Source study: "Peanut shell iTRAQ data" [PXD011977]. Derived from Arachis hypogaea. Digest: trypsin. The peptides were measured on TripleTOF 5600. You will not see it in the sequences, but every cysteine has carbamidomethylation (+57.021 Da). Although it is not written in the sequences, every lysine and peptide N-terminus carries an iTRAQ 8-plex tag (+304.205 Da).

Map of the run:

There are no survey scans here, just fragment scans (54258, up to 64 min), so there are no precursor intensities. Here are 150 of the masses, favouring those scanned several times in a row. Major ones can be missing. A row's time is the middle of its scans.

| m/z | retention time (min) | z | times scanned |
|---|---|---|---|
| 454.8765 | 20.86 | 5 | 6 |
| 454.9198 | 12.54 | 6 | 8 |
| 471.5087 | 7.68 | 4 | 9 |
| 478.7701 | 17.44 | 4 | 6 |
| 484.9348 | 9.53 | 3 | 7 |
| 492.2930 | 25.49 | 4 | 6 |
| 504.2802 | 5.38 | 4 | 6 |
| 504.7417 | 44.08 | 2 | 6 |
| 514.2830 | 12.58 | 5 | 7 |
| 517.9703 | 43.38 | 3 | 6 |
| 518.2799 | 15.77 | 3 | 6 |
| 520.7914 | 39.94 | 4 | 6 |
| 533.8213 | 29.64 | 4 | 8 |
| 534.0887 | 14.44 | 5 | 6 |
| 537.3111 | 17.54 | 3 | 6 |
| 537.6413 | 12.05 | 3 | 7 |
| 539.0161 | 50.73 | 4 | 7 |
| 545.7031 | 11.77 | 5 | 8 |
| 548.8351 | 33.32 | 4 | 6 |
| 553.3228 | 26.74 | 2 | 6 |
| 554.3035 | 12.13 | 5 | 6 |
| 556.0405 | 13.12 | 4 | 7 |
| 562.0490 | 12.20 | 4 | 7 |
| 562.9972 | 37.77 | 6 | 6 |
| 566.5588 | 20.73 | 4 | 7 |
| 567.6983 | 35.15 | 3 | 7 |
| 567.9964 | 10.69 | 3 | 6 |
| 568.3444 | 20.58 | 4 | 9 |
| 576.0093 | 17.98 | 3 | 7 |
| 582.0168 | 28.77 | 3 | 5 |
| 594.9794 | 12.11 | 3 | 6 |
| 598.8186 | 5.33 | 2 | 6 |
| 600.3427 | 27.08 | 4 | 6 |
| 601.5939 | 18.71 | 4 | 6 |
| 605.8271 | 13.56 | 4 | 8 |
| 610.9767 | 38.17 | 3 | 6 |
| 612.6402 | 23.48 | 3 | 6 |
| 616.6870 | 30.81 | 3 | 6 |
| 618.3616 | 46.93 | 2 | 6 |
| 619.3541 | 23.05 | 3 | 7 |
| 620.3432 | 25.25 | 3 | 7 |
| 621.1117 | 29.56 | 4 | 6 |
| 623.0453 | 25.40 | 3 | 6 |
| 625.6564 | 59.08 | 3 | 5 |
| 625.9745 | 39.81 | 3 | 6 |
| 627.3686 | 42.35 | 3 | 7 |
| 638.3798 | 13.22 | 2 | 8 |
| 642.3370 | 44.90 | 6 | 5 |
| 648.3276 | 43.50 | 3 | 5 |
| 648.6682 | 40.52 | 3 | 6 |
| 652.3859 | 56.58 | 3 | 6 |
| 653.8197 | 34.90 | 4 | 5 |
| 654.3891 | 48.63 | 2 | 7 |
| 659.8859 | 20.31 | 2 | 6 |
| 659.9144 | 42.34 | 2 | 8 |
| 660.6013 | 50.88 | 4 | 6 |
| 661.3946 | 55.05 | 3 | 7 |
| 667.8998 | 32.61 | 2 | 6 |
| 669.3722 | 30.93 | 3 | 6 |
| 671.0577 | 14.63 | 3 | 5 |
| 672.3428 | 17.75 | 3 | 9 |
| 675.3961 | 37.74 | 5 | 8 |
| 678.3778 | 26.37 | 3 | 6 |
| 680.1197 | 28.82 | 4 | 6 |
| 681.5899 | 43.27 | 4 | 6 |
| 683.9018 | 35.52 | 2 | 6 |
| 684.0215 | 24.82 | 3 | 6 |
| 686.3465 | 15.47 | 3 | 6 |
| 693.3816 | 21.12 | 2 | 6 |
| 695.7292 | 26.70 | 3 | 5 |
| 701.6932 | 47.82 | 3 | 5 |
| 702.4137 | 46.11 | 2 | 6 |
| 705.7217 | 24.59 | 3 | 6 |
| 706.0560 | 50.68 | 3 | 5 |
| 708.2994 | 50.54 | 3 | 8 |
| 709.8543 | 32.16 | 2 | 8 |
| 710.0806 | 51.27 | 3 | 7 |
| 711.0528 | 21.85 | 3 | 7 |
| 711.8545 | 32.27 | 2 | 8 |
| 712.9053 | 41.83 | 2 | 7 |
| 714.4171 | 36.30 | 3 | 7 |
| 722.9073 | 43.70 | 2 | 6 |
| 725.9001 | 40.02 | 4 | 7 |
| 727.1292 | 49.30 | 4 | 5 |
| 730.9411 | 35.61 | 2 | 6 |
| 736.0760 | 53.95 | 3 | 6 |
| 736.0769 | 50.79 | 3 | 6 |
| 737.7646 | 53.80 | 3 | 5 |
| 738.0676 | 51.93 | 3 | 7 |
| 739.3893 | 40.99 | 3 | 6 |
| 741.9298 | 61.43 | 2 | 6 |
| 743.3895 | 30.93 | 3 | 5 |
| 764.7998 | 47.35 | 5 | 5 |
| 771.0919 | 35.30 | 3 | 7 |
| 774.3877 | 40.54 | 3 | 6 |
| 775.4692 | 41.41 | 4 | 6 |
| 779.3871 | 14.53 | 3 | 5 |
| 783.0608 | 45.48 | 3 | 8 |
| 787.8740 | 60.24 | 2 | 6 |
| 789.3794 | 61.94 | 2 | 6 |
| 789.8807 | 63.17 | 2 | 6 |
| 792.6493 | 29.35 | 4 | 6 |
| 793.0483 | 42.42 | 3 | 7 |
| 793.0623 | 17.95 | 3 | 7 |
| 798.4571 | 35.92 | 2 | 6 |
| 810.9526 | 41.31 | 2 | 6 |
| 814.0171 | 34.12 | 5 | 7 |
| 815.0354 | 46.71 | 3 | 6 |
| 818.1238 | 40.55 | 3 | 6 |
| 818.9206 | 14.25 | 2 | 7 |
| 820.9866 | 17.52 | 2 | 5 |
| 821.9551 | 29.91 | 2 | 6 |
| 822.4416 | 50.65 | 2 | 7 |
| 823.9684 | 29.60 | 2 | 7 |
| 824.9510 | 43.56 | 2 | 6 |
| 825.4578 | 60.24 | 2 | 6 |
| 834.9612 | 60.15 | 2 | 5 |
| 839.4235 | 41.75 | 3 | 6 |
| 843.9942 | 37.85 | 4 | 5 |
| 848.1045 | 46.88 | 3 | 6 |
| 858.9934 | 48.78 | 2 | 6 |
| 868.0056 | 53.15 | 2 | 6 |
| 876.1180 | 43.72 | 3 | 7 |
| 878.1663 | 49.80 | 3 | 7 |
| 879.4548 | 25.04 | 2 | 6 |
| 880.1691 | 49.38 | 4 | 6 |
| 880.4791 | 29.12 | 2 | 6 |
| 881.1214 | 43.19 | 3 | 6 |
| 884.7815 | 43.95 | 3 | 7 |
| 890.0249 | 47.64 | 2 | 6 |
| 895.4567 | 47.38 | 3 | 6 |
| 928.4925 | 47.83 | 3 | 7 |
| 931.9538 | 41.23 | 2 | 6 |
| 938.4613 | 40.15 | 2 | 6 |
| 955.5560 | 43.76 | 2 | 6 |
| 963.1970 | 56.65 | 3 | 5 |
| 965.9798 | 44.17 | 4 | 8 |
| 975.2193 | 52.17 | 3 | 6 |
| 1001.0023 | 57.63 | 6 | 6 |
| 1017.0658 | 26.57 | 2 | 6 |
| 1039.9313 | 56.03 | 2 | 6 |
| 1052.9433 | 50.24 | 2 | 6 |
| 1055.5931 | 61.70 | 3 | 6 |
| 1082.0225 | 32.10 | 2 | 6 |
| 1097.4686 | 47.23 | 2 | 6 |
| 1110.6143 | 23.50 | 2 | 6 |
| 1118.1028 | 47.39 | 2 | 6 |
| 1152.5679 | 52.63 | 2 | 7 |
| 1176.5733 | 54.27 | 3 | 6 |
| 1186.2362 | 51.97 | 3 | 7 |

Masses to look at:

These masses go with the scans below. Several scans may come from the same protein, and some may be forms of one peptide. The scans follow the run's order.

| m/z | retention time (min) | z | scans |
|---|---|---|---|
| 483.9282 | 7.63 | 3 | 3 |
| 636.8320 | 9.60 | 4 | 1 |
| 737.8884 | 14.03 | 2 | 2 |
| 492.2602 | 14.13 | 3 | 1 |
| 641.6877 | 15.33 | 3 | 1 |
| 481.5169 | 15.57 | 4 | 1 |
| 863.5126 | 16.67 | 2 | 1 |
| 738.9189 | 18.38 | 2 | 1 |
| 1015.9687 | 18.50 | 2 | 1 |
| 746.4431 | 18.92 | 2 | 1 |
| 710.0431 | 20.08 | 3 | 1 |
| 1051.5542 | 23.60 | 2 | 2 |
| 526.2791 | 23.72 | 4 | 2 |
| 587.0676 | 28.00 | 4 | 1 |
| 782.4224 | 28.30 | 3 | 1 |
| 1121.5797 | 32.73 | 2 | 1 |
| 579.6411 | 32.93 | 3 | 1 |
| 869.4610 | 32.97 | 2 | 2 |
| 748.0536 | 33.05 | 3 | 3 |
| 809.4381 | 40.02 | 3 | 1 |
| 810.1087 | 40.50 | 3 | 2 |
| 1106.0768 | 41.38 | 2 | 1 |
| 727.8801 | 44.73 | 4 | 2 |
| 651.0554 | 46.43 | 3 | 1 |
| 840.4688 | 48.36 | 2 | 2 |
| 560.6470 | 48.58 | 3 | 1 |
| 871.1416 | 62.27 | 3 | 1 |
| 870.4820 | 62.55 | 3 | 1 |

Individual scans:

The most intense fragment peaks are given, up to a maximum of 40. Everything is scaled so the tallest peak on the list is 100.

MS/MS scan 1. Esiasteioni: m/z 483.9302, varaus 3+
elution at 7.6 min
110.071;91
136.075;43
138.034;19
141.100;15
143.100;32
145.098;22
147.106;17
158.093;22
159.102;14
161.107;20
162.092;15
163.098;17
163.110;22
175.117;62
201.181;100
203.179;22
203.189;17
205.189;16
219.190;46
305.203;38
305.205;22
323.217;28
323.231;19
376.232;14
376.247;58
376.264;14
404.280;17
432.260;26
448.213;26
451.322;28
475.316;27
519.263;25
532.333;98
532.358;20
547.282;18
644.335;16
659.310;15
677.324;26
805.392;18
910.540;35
Top hit: AVGIQASAASDR
ID confidence: fairly high
Alternatives: none
From: Uncharacterized protein (Ahy_A01g000418, A0A445EKH1)
Peaks accounted for:
175.12: y1 +R
448.21: y4 +ASD
677.32: y7 +ASA
805.39: y8 +Q
376.25: b1 +A
475.32: b2 +V
532.33: b3 +G
158.09: y1-NH3
659.31: y7-H2O

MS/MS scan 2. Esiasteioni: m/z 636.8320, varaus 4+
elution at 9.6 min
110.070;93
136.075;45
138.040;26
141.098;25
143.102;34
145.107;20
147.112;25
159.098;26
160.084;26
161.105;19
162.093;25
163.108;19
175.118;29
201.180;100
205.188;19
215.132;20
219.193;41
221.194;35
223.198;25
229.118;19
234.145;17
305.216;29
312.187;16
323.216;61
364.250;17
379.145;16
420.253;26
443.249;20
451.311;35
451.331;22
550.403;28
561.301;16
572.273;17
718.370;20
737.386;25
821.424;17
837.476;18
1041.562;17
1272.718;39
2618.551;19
Top hit: unassigned

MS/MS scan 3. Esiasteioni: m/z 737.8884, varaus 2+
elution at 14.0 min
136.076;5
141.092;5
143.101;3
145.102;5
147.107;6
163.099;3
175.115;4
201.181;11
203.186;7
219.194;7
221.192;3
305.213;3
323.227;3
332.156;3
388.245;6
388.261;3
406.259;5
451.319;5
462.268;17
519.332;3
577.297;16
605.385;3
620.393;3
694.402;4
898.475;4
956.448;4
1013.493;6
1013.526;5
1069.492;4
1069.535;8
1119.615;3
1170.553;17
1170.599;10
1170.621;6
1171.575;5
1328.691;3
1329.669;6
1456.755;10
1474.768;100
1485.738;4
Top hit: TITYDDLSSR
ID confidence: high
Alternatives: none
From: Phospho-2-dehydro-3-deoxyheptonate aldolase (Ahy_A10g050833, A0A445BAL3)
Peaks accounted for:
462.27: y4
577.30: y5 +D
956.45: y8 +TYD
1069.54: y9 +I
406.26: b1 +T
620.39: b3 +IT
898.48: b5 +YD
1013.49: b6 +D
332.16: y3-NH3
1474.77: p
136.08: imm. Y
305.21: intact tag

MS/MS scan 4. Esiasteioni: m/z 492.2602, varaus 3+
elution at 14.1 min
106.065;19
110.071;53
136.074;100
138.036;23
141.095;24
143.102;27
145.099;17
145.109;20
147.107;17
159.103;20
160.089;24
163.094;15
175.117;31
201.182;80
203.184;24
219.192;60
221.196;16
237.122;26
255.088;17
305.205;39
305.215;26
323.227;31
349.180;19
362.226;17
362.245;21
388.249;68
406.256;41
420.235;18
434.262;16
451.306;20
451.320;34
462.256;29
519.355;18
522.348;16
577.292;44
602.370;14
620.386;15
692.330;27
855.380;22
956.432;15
Same neutral mass as scan 3, in a different charge state and at about the same time. Shared peaks include that scan's b1, b3, y5 and y8.
Top hit: TITYDDLSSR
ID confidence: high
Alternatives: none
From: Phospho-2-dehydro-3-deoxyheptonate aldolase (Ahy_A10g050833, A0A445BAL3)
Peaks accounted for:
175.12: y1 +R
349.18: y3 +SS
462.26: y4 +L
577.29: y5 +D
692.33: y6 +D
855.38: y7 +Y
956.43: y8 +T
406.26: b1 +T
620.39: b3 +IT
602.37: b3-H2O
136.07: imm. Y

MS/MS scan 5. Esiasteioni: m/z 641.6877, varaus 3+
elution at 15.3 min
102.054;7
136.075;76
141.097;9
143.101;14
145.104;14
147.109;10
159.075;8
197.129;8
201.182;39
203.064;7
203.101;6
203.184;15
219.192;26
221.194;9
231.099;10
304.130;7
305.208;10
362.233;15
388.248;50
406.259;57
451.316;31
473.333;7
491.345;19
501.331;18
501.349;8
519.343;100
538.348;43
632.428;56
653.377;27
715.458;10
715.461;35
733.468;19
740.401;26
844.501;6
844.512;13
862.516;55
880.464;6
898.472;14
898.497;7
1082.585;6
Top hit: TIITEYGTSDSK
ID confidence: high
Alternatives: none
From: Alpha-1,4 glucan phosphorylase (Ahy_A10g047551, A0A445B2U3)
Peaks accounted for:
451.32: y1 +K
538.35: y2 +S
653.38: y3 +D
740.40: y4 +S
898.47: y6 +GT
406.26: b1 +T
519.34: b2 +I
632.43: b3 +I
733.47: b4 +T
862.52: b5 +E
1082.59: b7 +YG
880.46: y6-H2O
501.33: b2-H2O
715.46: b4-H2O
844.51: b5-H2O
491.35: a2
159.08: internal GT
203.06: internal SD
203.10: internal TE-CO
231.10: internal TE
102.05: imm. E
136.08: imm. Y

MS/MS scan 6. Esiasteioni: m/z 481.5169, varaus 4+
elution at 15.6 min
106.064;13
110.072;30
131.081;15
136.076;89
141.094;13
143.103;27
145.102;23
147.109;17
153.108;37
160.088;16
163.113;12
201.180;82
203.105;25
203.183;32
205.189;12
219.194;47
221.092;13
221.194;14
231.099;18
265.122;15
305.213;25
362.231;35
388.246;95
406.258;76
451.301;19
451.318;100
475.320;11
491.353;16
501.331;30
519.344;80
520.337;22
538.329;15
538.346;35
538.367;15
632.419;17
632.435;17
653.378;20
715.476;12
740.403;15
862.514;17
The same neutral mass as scan 5, in a different charge state and at about the same time. Shared peaks include that scan's b1, b2, b3, b5, y1, y2, y3 and y4.
Top hit: TIITEYGTSDSK
ID confidence: high
Alternatives: none
From: Alpha-1,4 glucan phosphorylase (Ahy_A10g047551, A0A445B2U3)
Peaks accounted for:
451.32: y1 +K
538.35: y2 +S
653.38: y3 +D
740.40: y4 +S
406.26: b1 +T
519.34: b2 +I
632.44: b3 +I
862.51: b5 +TE
520.34: y2-H2O
501.33: b2-H2O
715.48: b4-H2O
491.35: a2
221.09: internal YG
136.08: imm. Y
305.21: intact tag

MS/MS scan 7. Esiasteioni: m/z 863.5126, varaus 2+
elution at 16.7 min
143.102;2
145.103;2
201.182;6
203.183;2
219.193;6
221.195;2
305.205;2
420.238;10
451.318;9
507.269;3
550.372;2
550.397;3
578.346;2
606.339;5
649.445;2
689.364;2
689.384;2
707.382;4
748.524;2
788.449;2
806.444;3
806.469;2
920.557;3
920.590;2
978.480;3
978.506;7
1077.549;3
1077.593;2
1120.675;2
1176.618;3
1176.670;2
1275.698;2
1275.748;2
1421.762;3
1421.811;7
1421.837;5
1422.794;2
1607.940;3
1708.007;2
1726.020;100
Top hit: DSVTVGDVVVK
ID confidence: high
Alternatives: none
From: Aspartic proteinase (Ahy_B09g096232, A0A444XJA2)
Peaks accounted for:
451.32: y1 +K
550.40: y2 +V
649.45: y3 +V
748.52: y4 +V
920.56: y6 +GD
1120.68: y8 +TV
420.24: b1 +D
507.27: b2 +S
606.34: b3 +V
707.38: b4 +T
806.44: b5 +V
978.51: b7 +GD
1077.59: b8 +V
1275.70: b10 +VV
689.38: b4-H2O
788.45: b5-H2O
578.35: a3
1726.02: p

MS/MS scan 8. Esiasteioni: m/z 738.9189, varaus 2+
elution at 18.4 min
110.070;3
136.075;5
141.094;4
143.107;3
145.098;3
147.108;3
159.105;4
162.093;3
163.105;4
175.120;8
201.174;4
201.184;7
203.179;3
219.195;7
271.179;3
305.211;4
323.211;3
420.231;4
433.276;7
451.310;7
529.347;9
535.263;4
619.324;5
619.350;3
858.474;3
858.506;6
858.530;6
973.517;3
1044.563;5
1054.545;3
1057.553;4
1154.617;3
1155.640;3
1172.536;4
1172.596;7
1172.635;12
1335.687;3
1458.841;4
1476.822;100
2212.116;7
Top hit: QADSLEIQLR
ID confidence: high
Alternatives: none
From: FYVE-type domain-containing protein (Ahy_A03g011738, A0A445DRQ4)
Peaks accounted for:
175.12: y1 +R
529.35: y4 +IQL
858.51: y7 +SLE
973.52: y8 +D
1044.56: y9 +A
433.28: b1 +Q
619.32: b3 +AD
271.18: y2-NH3
1172.60: b8-NH3
305.21: intact tag

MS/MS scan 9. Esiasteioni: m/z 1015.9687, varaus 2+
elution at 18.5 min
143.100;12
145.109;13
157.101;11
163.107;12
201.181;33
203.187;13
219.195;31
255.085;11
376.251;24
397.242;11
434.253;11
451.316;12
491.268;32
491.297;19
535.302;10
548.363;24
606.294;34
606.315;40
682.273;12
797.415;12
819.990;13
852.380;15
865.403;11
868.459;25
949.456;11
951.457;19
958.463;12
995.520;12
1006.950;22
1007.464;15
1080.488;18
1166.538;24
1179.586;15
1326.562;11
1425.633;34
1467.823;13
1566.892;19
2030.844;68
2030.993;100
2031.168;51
Top hit: ADDVCSQVGLCTMRD
ID confidence: high
Alternatives: none
From: Aspartic proteinase (Ahy_B09g096232, A0A444XJA2)
Peaks accounted for:
682.27: y5
852.38: y7 +GL
951.46: y8 +V
1166.54: y10 +SQ
1326.56: y11 +C
1425.63: y12 +V
376.25: b1 +A
491.27: b2 +D
606.29: b3 +D
865.40: b5 +VC
1080.49: b7 +SQ
949.46: b14 2+
1006.95: p-H2O 2+
1007.46: p-NH3 2+

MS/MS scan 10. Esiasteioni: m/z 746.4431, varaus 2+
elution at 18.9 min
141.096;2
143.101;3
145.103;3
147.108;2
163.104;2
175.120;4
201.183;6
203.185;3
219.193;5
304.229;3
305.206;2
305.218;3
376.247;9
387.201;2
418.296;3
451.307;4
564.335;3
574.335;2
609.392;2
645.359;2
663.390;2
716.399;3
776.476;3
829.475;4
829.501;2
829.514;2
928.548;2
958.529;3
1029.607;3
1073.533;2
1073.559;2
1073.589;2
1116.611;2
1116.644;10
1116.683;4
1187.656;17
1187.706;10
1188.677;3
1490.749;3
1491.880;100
Top hit: ASTVIAAGLTQR
ID confidence: high
Alternatives: none
From: SBP-type domain-containing protein (Ahy_B02g057972, A0A445ADH6)
Peaks accounted for:
175.12: y1 +R
574.34: y5
645.36: y6 +A
716.40: y7 +A
829.50: y8 +I
928.55: y9 +V
1029.61: y10 +T
1116.64: y11 +S
376.25: b1 +A
564.34: b3 +ST
663.39: b4 +V
776.48: b5 +I
387.20: y3-NH3
829.51: b6-H2O
1491.88: p

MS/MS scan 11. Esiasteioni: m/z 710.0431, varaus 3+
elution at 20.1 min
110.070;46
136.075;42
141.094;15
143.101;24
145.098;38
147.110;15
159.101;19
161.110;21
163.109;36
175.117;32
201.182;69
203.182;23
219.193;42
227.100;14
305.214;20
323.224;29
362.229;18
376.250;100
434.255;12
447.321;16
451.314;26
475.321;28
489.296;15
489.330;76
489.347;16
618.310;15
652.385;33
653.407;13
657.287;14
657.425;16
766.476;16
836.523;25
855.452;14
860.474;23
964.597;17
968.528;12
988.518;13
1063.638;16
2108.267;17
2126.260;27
Top hit: GLPMAGDDVIVVHSEER
ID confidence: medium
Alternatives: none
From: Translation initiation factor IF-2, mitochondrial (Ahy_A06g027250, A0A445CN40), if the peptide is right
Peaks accounted for:
175.12: y1 +R
657.29: y5
362.23: b1 +G
447.32: a2
110.07: imm. H

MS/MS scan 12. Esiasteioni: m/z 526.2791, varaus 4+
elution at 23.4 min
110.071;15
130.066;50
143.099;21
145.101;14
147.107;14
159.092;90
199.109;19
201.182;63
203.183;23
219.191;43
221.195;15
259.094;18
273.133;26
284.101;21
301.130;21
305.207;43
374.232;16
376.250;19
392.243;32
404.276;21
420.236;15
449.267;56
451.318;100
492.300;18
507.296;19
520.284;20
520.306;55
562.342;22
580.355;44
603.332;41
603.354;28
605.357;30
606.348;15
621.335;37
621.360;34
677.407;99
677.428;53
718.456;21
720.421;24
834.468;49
Top hit: SGATVNWEEFPEK
ID confidence: high
Alternatives: none
From: Alpha-1,4 glucan phosphorylase (Ahy_A10g047551, A0A445B2U3)
Peaks accounted for:
451.32: y1 +K
580.36: y2 +E
677.41: y3 +P
392.24: b1 +S
449.27: b2 +G
520.31: b3 +A
621.36: b4 +T
720.42: b5 +V
834.47: b6 +N
562.34: y2-H2O
603.33: b4-H2O
492.30: a3
259.09: internal EE
273.13: internal NW-CO
301.13: internal NW
159.09: imm. W

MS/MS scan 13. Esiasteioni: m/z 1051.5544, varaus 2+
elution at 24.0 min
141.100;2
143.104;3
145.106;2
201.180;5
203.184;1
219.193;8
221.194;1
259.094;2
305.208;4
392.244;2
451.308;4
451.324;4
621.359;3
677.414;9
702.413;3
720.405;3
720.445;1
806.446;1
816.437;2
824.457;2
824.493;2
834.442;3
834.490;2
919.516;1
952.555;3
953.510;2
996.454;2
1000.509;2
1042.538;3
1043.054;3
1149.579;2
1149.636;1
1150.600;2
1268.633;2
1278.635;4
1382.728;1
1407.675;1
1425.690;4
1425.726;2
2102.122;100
The same neutral mass as scan 12, at another charge. Recurring here: that scan's b1, b4, b5, y1 and y3.
Top hit: SGATVNWEEFPEK
ID confidence: high
Alternatives: none
From: Alpha-1,4 glucan phosphorylase (Ahy_A10g047551, A0A445B2U3)
Peaks accounted for:
451.32: y1 +K
677.41: y3 +PE
824.49: y4 +F
953.51: y5 +E
1268.63: y7 +WE
392.24: b1 +S
621.36: b4 +GAT
720.41: b5 +V
1149.58: b8 +NWE
1278.64: b9 +E
1425.69: b10 +F
702.41: b5-H2O
816.44: b6-H2O
1407.68: b10-H2O
1042.54: p-H2O 2+
1043.05: p-NH3 2+

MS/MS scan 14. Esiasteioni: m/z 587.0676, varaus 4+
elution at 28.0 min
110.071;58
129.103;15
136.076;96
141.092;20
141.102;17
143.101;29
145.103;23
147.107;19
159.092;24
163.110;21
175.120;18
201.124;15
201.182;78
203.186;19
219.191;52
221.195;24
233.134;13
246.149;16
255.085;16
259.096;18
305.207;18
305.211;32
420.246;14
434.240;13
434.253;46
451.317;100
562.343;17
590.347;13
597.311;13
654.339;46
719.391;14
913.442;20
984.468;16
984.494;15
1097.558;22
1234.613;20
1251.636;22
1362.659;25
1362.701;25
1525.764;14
Top hit: EYGMQALHQYLQQK
ID confidence: high
Alternatives: none
From: Aldehyde dehydrogenase 1 (Ahy_B05g074906, A0A444Z013)
Peaks accounted for:
451.32: y1 +K
434.25: b1 +E
597.31: b2 +Y
654.34: b3 +G
913.44: b5 +MQ
984.47: b6 +A
1097.56: b7 +L
1234.61: b8 +H
1362.66: b9 +Q
1525.76: b10 +Y
562.34: y2-NH3
110.07: imm. H
136.08: imm. Y
305.21: intact tag

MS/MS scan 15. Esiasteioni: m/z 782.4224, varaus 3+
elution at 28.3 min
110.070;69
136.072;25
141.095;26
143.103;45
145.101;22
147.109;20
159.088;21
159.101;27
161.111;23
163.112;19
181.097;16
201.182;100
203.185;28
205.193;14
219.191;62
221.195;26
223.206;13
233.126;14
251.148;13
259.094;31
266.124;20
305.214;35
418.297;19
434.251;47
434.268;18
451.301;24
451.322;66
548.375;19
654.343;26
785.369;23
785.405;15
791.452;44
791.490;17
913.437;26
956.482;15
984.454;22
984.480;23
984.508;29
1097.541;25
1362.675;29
Same neutral mass as scan 14, in a different charge state and at about the same time. The peaks in common include scan 14's b1, b3, b5, b6, b7, b9 and y1.
Top hit: EYGMQALHQYLQQK
ID confidence: high
Alternatives: none
From: Aldehyde dehydrogenase 1 (Ahy_B05g074906, A0A444Z013)
Peaks accounted for:
451.32: y1 +K
434.25: b1 +E
654.34: b3 +YG
785.37: b4 +M
913.44: b5 +Q
984.48: b6 +A
1097.54: b7 +L
1362.68: b9 +HQ
956.48: a6
110.07: imm. H
305.21: intact tag

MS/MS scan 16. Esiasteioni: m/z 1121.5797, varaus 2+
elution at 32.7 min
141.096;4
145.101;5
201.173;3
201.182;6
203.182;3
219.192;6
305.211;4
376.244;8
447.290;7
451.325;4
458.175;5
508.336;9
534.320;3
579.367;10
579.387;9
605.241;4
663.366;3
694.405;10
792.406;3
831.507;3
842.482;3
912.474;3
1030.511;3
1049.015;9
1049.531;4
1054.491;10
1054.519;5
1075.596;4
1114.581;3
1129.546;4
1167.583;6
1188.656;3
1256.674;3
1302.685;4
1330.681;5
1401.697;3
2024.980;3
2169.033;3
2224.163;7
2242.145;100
Top hit: AASEEFDLYAFN[Deamidated]AGK
ID confidence: high
Alternatives: none
From: Alpha-1,4 glucan phosphorylase (Ahy_A10g047551, A0A445B2U3)
Peaks accounted for:
451.33: y1 +K
508.34: y2 +G
579.39: y3 +A
694.41: y4 +N[Deamidated]
1188.66: y8
376.24: b1 +A
447.29: b2 +A
534.32: b3 +S
663.37: b4 +E
792.41: b5 +E
1054.49: b7 +FD
1167.58: b8 +L
1401.70: b10 +YA
2242.15: p
305.21: intact tag

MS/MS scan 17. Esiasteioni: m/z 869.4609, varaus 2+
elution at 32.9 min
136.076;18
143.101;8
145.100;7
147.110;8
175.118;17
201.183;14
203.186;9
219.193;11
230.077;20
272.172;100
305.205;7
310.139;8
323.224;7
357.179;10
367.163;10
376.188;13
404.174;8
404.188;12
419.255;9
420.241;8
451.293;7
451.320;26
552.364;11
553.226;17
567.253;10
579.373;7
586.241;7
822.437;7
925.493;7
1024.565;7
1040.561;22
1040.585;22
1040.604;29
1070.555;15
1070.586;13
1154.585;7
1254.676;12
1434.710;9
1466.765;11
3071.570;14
Top hit: NAGMFVVMVPDPR with an M+1 precursor
ID confidence: medium
Alternatives: none
From: glycerol-1-phosphatase (Ahy_B01g055084, A0A445AV48), if the peptide is right
Peaks accounted for:
175.12: y1 +R
272.17: y2 +P
419.26: b1 +N
1154.59: b8
310.14: internal PDP

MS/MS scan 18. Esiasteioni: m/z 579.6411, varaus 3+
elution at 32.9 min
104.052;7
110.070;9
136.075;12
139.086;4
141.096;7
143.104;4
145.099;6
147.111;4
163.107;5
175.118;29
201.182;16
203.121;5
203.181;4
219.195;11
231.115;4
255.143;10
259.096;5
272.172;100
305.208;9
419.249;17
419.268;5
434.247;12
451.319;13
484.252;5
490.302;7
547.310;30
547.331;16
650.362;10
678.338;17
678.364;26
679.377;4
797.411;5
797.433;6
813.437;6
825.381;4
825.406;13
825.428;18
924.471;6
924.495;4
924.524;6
Top hit: NAGMFVVMVPDPR
ID confidence: high
Alternatives: none
From: glycerol-1-phosphatase (Ahy_B01g055084, A0A445AV48)
Peaks accounted for:
175.12: y1 +R
272.17: y2 +P
484.25: y4 +PD
813.44: y7 +VMV
419.25: b1 +N
490.30: b2 +A
547.31: b3 +G
678.36: b4 +M
825.43: b5 +F
924.50: b6 +V
255.14: y2-NH3
650.36: a4
797.43: a5
104.05: imm. M

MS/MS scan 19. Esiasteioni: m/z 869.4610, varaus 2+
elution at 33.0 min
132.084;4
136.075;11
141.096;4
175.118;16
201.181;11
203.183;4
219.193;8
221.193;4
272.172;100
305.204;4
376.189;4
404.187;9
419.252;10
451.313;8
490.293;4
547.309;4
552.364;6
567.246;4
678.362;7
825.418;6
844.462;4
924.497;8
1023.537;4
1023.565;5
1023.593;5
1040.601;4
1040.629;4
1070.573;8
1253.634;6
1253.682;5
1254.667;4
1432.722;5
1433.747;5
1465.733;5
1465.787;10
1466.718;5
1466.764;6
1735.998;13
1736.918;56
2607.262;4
Top hit: NAGMFVVMVPDPR with an M+1 precursor
ID confidence: high
Alternatives: none
From: glycerol-1-phosphatase (Ahy_B01g055084, A0A445AV48)
Peaks accounted for:
175.12: y1 +R
272.17: y2 +P
419.25: b1 +N
490.29: b2 +A
547.31: b3 +G
678.36: b4 +M
825.42: b5 +F
924.50: b6 +V
1023.57: b7 +V
1253.68: b9 +MV
1465.73: b11 +PD
1736.92: p

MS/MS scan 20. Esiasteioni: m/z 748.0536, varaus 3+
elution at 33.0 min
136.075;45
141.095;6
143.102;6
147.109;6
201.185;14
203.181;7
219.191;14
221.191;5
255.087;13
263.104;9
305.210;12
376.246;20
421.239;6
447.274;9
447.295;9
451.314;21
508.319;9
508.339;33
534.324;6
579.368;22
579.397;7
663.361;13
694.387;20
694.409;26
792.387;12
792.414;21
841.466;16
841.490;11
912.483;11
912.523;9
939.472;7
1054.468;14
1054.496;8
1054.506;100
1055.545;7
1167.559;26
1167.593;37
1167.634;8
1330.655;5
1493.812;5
Same neutral mass as scan 16, in a different charge state and at about the same time. Recurring here: that scan's b3, b4, b5, b7, b8, y1, y2 and y4.
Top hit: AASEEFDLYAFN[Deamidated]AGK
ID confidence: high
Alternatives: none
From: Alpha-1,4 glucan phosphorylase (Ahy_A10g047551, A0A445B2U3)
Peaks accounted for:
451.31: y1 +K
508.34: y2 +G
579.37: y3 +A
694.41: y4 +N[Deamidated]
841.47: y5 +F
421.24: y5 2+
912.52: y6 +A
376.25: b1 +A
447.30: b2 +A
534.32: b3 +S
663.36: b4 +E
792.41: b5 +E
939.47: b6 +F
1054.50: b7 +D
1167.59: b8 +L
1330.66: b9 +Y
263.10: internal FD
136.08: imm. Y
305.21: intact tag

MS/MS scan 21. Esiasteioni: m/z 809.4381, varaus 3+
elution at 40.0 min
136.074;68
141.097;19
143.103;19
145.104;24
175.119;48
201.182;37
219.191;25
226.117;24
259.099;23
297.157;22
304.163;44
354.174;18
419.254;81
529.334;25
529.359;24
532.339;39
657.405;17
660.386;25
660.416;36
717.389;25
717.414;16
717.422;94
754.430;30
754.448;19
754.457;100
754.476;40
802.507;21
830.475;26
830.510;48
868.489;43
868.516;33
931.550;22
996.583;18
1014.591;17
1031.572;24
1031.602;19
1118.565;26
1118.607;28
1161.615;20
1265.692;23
Top hit: NLQGLTTEFSYNPQAGILR
ID confidence: high
Alternatives: none
From: Arachin Ahy-2 (Ahy_B06g081745, A0A2R9ZPY0)
Peaks accounted for:
175.12: y1 +R
657.41: y6
754.46: y7 +P
868.49: y8 +N
1031.57: y9 +Y
1118.61: y10 +S
419.25: b1 +N
532.34: b2 +L
660.39: b3 +Q
717.42: b4 +G
830.51: b5 +L
931.55: b6 +T
1014.59: b7-H2O
802.51: a5
226.12: internal PQ
297.16: internal PQA
136.07: imm. Y

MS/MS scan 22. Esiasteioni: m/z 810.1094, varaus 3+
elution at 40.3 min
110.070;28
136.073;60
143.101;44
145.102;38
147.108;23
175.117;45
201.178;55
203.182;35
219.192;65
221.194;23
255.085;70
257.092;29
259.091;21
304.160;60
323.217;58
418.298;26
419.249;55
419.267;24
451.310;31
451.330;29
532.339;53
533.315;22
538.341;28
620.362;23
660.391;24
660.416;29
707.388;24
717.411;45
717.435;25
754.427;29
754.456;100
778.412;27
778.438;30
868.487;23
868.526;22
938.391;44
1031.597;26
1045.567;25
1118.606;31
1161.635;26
Top hit: NLQGLTTEFSYNPQAGILR with an M+2 precursor
ID confidence: high
Alternatives: none
From: Arachin Ahy-2 (Ahy_B06g081745, A0A2R9ZPY0)
Peaks accounted for:
175.12: y1 +R
754.46: y7
868.49: y8 +N
1118.61: y10 +SY
419.25: b1 +N
532.34: b2 +L
660.39: b3 +Q
717.41: b4 +G
1161.64: b8
136.07: imm. Y

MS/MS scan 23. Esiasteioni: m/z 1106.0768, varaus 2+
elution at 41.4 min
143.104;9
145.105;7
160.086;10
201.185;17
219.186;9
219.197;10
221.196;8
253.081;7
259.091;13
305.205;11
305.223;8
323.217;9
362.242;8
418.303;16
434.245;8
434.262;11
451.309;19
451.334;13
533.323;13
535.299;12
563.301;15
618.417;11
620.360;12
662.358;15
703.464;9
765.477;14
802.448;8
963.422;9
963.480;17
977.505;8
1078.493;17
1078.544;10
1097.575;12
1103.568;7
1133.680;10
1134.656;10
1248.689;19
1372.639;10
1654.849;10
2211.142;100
Top hit: EEVGEDN[Deamidated]FFLFGAK
ID confidence: medium
Alternatives: none
From: Alpha-1,4 glucan phosphorylase (Ahy_A10g047551, A0A445B2U3), if the peptide is right
Peaks accounted for:
1133.68: y7
1248.69: y8 +N[Deamidated]
434.26: b1 +E
563.30: b2 +E
662.36: b3 +V
963.48: b6 +GED
1078.49: b7 +N[Deamidated]
1372.64: b9 +FF
535.30: a2
1097.58: p-NH3 2+

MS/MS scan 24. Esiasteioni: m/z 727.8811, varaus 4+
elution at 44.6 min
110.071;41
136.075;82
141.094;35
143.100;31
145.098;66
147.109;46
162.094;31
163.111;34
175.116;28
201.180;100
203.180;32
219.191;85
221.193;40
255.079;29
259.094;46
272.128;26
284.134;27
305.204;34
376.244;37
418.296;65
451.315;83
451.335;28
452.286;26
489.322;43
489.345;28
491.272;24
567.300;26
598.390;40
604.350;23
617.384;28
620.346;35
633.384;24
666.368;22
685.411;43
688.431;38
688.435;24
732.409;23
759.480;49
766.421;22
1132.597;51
Top hit: LAQAAMGNAFLLQGGDCAESFK with an M+1 precursor
ID confidence: fairly high
Alternatives: none
From: Phospho-2-dehydro-3-deoxyheptonate aldolase (Ahy_A10g050833, A0A445BAL3)
Peaks accounted for:
451.32: y1 +K
598.39: y2 +F
685.41: y3 +S
418.30: b1 +L
617.38: b3 +AQ
688.43: b4 +A
759.48: b5 +A
1132.60: b9

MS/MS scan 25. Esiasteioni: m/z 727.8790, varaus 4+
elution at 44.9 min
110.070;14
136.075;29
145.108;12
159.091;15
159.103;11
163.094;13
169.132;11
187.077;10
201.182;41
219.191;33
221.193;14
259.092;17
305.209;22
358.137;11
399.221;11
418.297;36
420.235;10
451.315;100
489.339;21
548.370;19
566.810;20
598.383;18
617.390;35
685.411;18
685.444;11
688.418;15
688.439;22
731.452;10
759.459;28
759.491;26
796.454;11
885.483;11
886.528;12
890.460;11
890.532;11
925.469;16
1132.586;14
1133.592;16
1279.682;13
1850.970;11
Top hit: LAQAAMGNAFLLQGGDCAESFK with an M+1 precursor
ID confidence: fairly high
Alternatives: none
From: Phospho-2-dehydro-3-deoxyheptonate aldolase (Ahy_A10g050833, A0A445BAL3)
Peaks accounted for:
451.32: y1 +K
598.38: y2 +F
685.41: y3 +S
885.48: y5 +AE
418.30: b1 +L
489.34: b2 +A
617.39: b3 +Q
688.44: b4 +A
759.46: b5 +A
1132.59: b9
1279.68: b10 +F
796.45: y4-H2O
399.22: y4-NH3 2+
305.21: intact tag
1133.59: b9 isotope

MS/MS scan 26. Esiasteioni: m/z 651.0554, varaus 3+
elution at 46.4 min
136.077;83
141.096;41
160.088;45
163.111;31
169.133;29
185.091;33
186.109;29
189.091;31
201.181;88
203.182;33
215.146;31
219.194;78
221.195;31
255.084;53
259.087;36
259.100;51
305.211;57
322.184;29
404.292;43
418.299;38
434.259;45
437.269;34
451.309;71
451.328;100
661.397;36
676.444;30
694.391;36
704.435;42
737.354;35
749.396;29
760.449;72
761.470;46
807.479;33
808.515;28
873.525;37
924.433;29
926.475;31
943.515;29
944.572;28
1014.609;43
Top hit: LLNDLTVALDQK
ID confidence: medium
Alternatives: none
From: Histidine-containing phosphotransfer protein (Ahy_A01g000900, A0A445ELQ5), if the peptide is right
Peaks accounted for:
451.31: y1 +K
694.39: y3 +DQ
807.48: y4 +L
418.30: b1 +L
760.45: b4 +LND
873.53: b5 +L
305.21: intact tag

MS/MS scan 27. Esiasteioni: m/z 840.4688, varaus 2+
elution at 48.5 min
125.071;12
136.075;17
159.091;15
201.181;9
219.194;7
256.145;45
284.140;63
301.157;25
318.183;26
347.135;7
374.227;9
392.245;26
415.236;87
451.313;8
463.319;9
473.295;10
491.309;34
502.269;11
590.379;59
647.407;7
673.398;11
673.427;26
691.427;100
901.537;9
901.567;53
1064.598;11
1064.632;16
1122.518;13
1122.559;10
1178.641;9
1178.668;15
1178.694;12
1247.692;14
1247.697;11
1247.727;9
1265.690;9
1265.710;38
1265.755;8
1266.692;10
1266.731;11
Top hit: SVVTPIYNSPWL
ID confidence: high
Alternatives: none
From: Aldehyde dehydrogenase 1 (Ahy_B05g074906, A0A444Z013)
Peaks accounted for:
318.18: y2 +WL
415.24: y3 +P
502.27: y4 +S
392.25: b1 +S
491.31: b2 +V
590.38: b3 +V
691.43: b4 +T
901.57: b6 +PI
1064.63: b7 +Y
1178.67: b8 +N
1265.71: b9 +S
473.30: b2-H2O
673.43: b4-H2O
1247.69: b9-H2O
463.32: a2
256.15: internal PW-CO
284.14: internal PW
136.08: imm. Y
159.09: imm. W

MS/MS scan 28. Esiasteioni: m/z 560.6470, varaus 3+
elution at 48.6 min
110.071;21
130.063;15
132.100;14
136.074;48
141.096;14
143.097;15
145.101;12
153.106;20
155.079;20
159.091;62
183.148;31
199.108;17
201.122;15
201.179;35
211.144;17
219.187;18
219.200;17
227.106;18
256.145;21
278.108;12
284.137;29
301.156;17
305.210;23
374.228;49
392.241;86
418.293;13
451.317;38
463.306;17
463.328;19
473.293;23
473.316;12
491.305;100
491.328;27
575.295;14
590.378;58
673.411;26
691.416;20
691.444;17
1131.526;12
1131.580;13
Same neutral mass as scan 27, in a different charge state and at about the same time. The peaks in common include scan 27's b1, b2, b3 and b4.
Top hit: SVVTPIYNSPWL
ID confidence: fairly high
Alternatives: none
From: Aldehyde dehydrogenase 1 (Ahy_B05g074906, A0A444Z013)
Peaks accounted for:
132.10: y1 +L
392.24: b1 +S
491.31: b2 +V
590.38: b3 +V
691.42: b4 +T
473.29: b2-H2O
673.41: b4-H2O
463.31: a2
136.07: imm. Y
159.09: imm. W
305.21: intact tag

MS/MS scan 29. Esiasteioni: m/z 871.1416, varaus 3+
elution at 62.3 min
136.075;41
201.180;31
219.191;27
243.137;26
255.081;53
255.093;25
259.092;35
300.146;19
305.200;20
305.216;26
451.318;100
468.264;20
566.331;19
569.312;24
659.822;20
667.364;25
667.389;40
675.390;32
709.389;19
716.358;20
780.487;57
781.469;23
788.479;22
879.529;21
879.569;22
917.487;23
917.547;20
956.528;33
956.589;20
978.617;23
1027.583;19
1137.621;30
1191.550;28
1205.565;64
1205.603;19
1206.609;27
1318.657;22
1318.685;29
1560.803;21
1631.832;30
Top hit: YFEQFGEILEAVVITDK with an M+2 precursor
ID confidence: high
Alternatives: none
From: RRM domain-containing protein (Ahy_A03g015876, A0A445E1J1)
Peaks accounted for:
451.32: y1 +K
667.39: y3 +TD
780.49: y4 +I
879.53: y5 +V
978.62: y6 +V
1205.57: b7
1318.66: b8 +I
1560.80: b10 +LE
1631.83: b11 +A
136.08: imm. Y

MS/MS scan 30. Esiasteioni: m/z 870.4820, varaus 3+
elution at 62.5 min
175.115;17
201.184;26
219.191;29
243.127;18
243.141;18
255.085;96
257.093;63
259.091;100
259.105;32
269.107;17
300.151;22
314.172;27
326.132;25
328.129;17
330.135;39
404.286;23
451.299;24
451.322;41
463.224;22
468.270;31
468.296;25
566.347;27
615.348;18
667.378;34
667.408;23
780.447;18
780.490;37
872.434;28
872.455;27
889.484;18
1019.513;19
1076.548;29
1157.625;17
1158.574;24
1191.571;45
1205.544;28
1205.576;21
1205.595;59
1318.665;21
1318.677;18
Top hit: YFEQFGEILEAVVITDK
ID confidence: high
Alternatives: none
From: RRM domain-containing protein (Ahy_A03g015876, A0A445E1J1)
Peaks accounted for:
451.32: y1 +K
566.35: y2 +D
667.41: y3 +T
780.49: y4 +I
468.27: b1 +Y
615.35: b2 +F
872.46: b4 +EQ
1019.51: b5 +F
1076.55: b6 +G
1205.58: b7 +E
1318.67: b8 +I
314.17: internal LEA

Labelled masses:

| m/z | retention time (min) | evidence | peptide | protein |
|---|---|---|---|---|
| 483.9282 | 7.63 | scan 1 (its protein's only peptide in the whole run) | AVGIQASAASDR | Uncharacterized protein (A0A445EKH1) (rests on one peptide) |
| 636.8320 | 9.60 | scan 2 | unassigned | - |
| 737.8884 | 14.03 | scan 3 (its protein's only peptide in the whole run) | TITYDDLSSR | Phospho-2-dehydro-3-deoxyheptonate aldolase (A0A445BAL3) (rests on one peptide) |
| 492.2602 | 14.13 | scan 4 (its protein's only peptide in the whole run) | TITYDDLSSR | Phospho-2-dehydro-3-deoxyheptonate aldolase (A0A445BAL3) (rests on one peptide) |
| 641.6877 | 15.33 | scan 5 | TIITEYGTSDSK | Alpha-1,4 glucan phosphorylase (A0A445B2U3) |
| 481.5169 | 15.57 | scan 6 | TIITEYGTSDSK | Alpha-1,4 glucan phosphorylase (A0A445B2U3) |
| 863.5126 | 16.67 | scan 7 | DSVTVGDVVVK | Aspartic proteinase (A0A444XJA2) |
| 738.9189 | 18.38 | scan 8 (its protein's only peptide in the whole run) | QADSLEIQLR | FYVE-type domain-containing protein (A0A445DRQ4) (rests on one peptide) |
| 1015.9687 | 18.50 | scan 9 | ADDVCSQVGLCTMRD | Aspartic proteinase (A0A444XJA2) |
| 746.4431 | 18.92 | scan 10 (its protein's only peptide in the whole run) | ASTVIAAGLTQR | SBP-type domain-containing protein (A0A445ADH6) (rests on one peptide) |
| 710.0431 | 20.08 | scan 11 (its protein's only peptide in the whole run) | GLPMAGDDVIVVHSEER (uncertain) | Translation initiation factor IF-2, mitochondrial (A0A445CN40), if the peptide is right (rests on one peptide) |
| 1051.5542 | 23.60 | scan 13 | SGATVNWEEFPEK | Alpha-1,4 glucan phosphorylase (A0A445B2U3) |
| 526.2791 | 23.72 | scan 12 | SGATVNWEEFPEK | Alpha-1,4 glucan phosphorylase (A0A445B2U3) |
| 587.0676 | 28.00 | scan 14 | EYGMQALHQYLQQK | Aldehyde dehydrogenase 1 (A0A444Z013) |
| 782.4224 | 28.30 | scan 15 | EYGMQALHQYLQQK | Aldehyde dehydrogenase 1 (A0A444Z013) |
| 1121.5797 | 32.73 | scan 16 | AASEEFDLYAFN[Deamidated]AGK | Alpha-1,4 glucan phosphorylase (A0A445B2U3) |
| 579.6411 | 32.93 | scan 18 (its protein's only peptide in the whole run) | NAGMFVVMVPDPR | glycerol-1-phosphatase (A0A445AV48) (rests on one peptide) |
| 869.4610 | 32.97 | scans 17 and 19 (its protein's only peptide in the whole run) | NAGMFVVMVPDPR with an M+1 precursor | glycerol-1-phosphatase (A0A445AV48) (rests on one peptide) |
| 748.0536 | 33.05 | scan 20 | AASEEFDLYAFN[Deamidated]AGK | Alpha-1,4 glucan phosphorylase (A0A445B2U3) |
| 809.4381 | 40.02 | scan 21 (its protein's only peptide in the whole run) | NLQGLTTEFSYNPQAGILR | Arachin Ahy-2 (A0A2R9ZPY0) (rests on one peptide) |
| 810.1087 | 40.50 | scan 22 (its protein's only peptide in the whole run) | NLQGLTTEFSYNPQAGILR with an M+2 precursor | Arachin Ahy-2 (A0A2R9ZPY0) (rests on one peptide) |
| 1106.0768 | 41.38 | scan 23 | EEVGEDN[Deamidated]FFLFGAK (uncertain) | Alpha-1,4 glucan phosphorylase (A0A445B2U3), if the peptide is right |
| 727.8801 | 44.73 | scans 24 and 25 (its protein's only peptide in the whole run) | LAQAAMGNAFLLQGGDCAESFK with an M+1 precursor | Phospho-2-dehydro-3-deoxyheptonate aldolase (A0A445BAL3) (rests on one peptide) |
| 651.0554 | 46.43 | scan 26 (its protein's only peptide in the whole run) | LLNDLTVALDQK (uncertain) | Histidine-containing phosphotransfer protein (A0A445ELQ5), if the peptide is right (rests on one peptide) |
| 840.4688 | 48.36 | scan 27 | SVVTPIYNSPWL | Aldehyde dehydrogenase 1 (A0A444Z013) |
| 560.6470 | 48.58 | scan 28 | SVVTPIYNSPWL | Aldehyde dehydrogenase 1 (A0A444Z013) |
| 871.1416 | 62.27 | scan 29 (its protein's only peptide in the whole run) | YFEQFGEILEAVVITDK with an M+2 precursor | RRM domain-containing protein (A0A445E1J1) (rests on one peptide) |
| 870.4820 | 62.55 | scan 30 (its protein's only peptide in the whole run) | YFEQFGEILEAVVITDK | RRM domain-containing protein (A0A445E1J1) (rests on one peptide) |

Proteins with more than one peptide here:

- Scans 3, 4, 24 and 25: 2 peptides of Phospho-2-dehydro-3-deoxyheptonate aldolase (Ahy_A10g050833, A0A445BAL3). These scans cover residues 104-125 and 478-487 of its 523 residues.
- Scans 5, 6, 12, 13, 16 and 20: 3 peptides of Alpha-1,4 glucan phosphorylase (Ahy_A10g047551, A0A445B2U3). These scans cover residues 328-342, 396-408 and 489-500 of its 981 residues. Scan 23 may belong here too.
- Scans 7 and 9: 2 peptides of Aspartic proteinase (Ahy_B09g096232, A0A444XJA2). These scans cover residues 160-170 and 342-356 of its 528 residues.
- Scans 14, 15, 27 and 28: 2 peptides of Aldehyde dehydrogenase 1 (Ahy_B05g074906, A0A444Z013). These scans cover residues 474-499 of its 499 residues.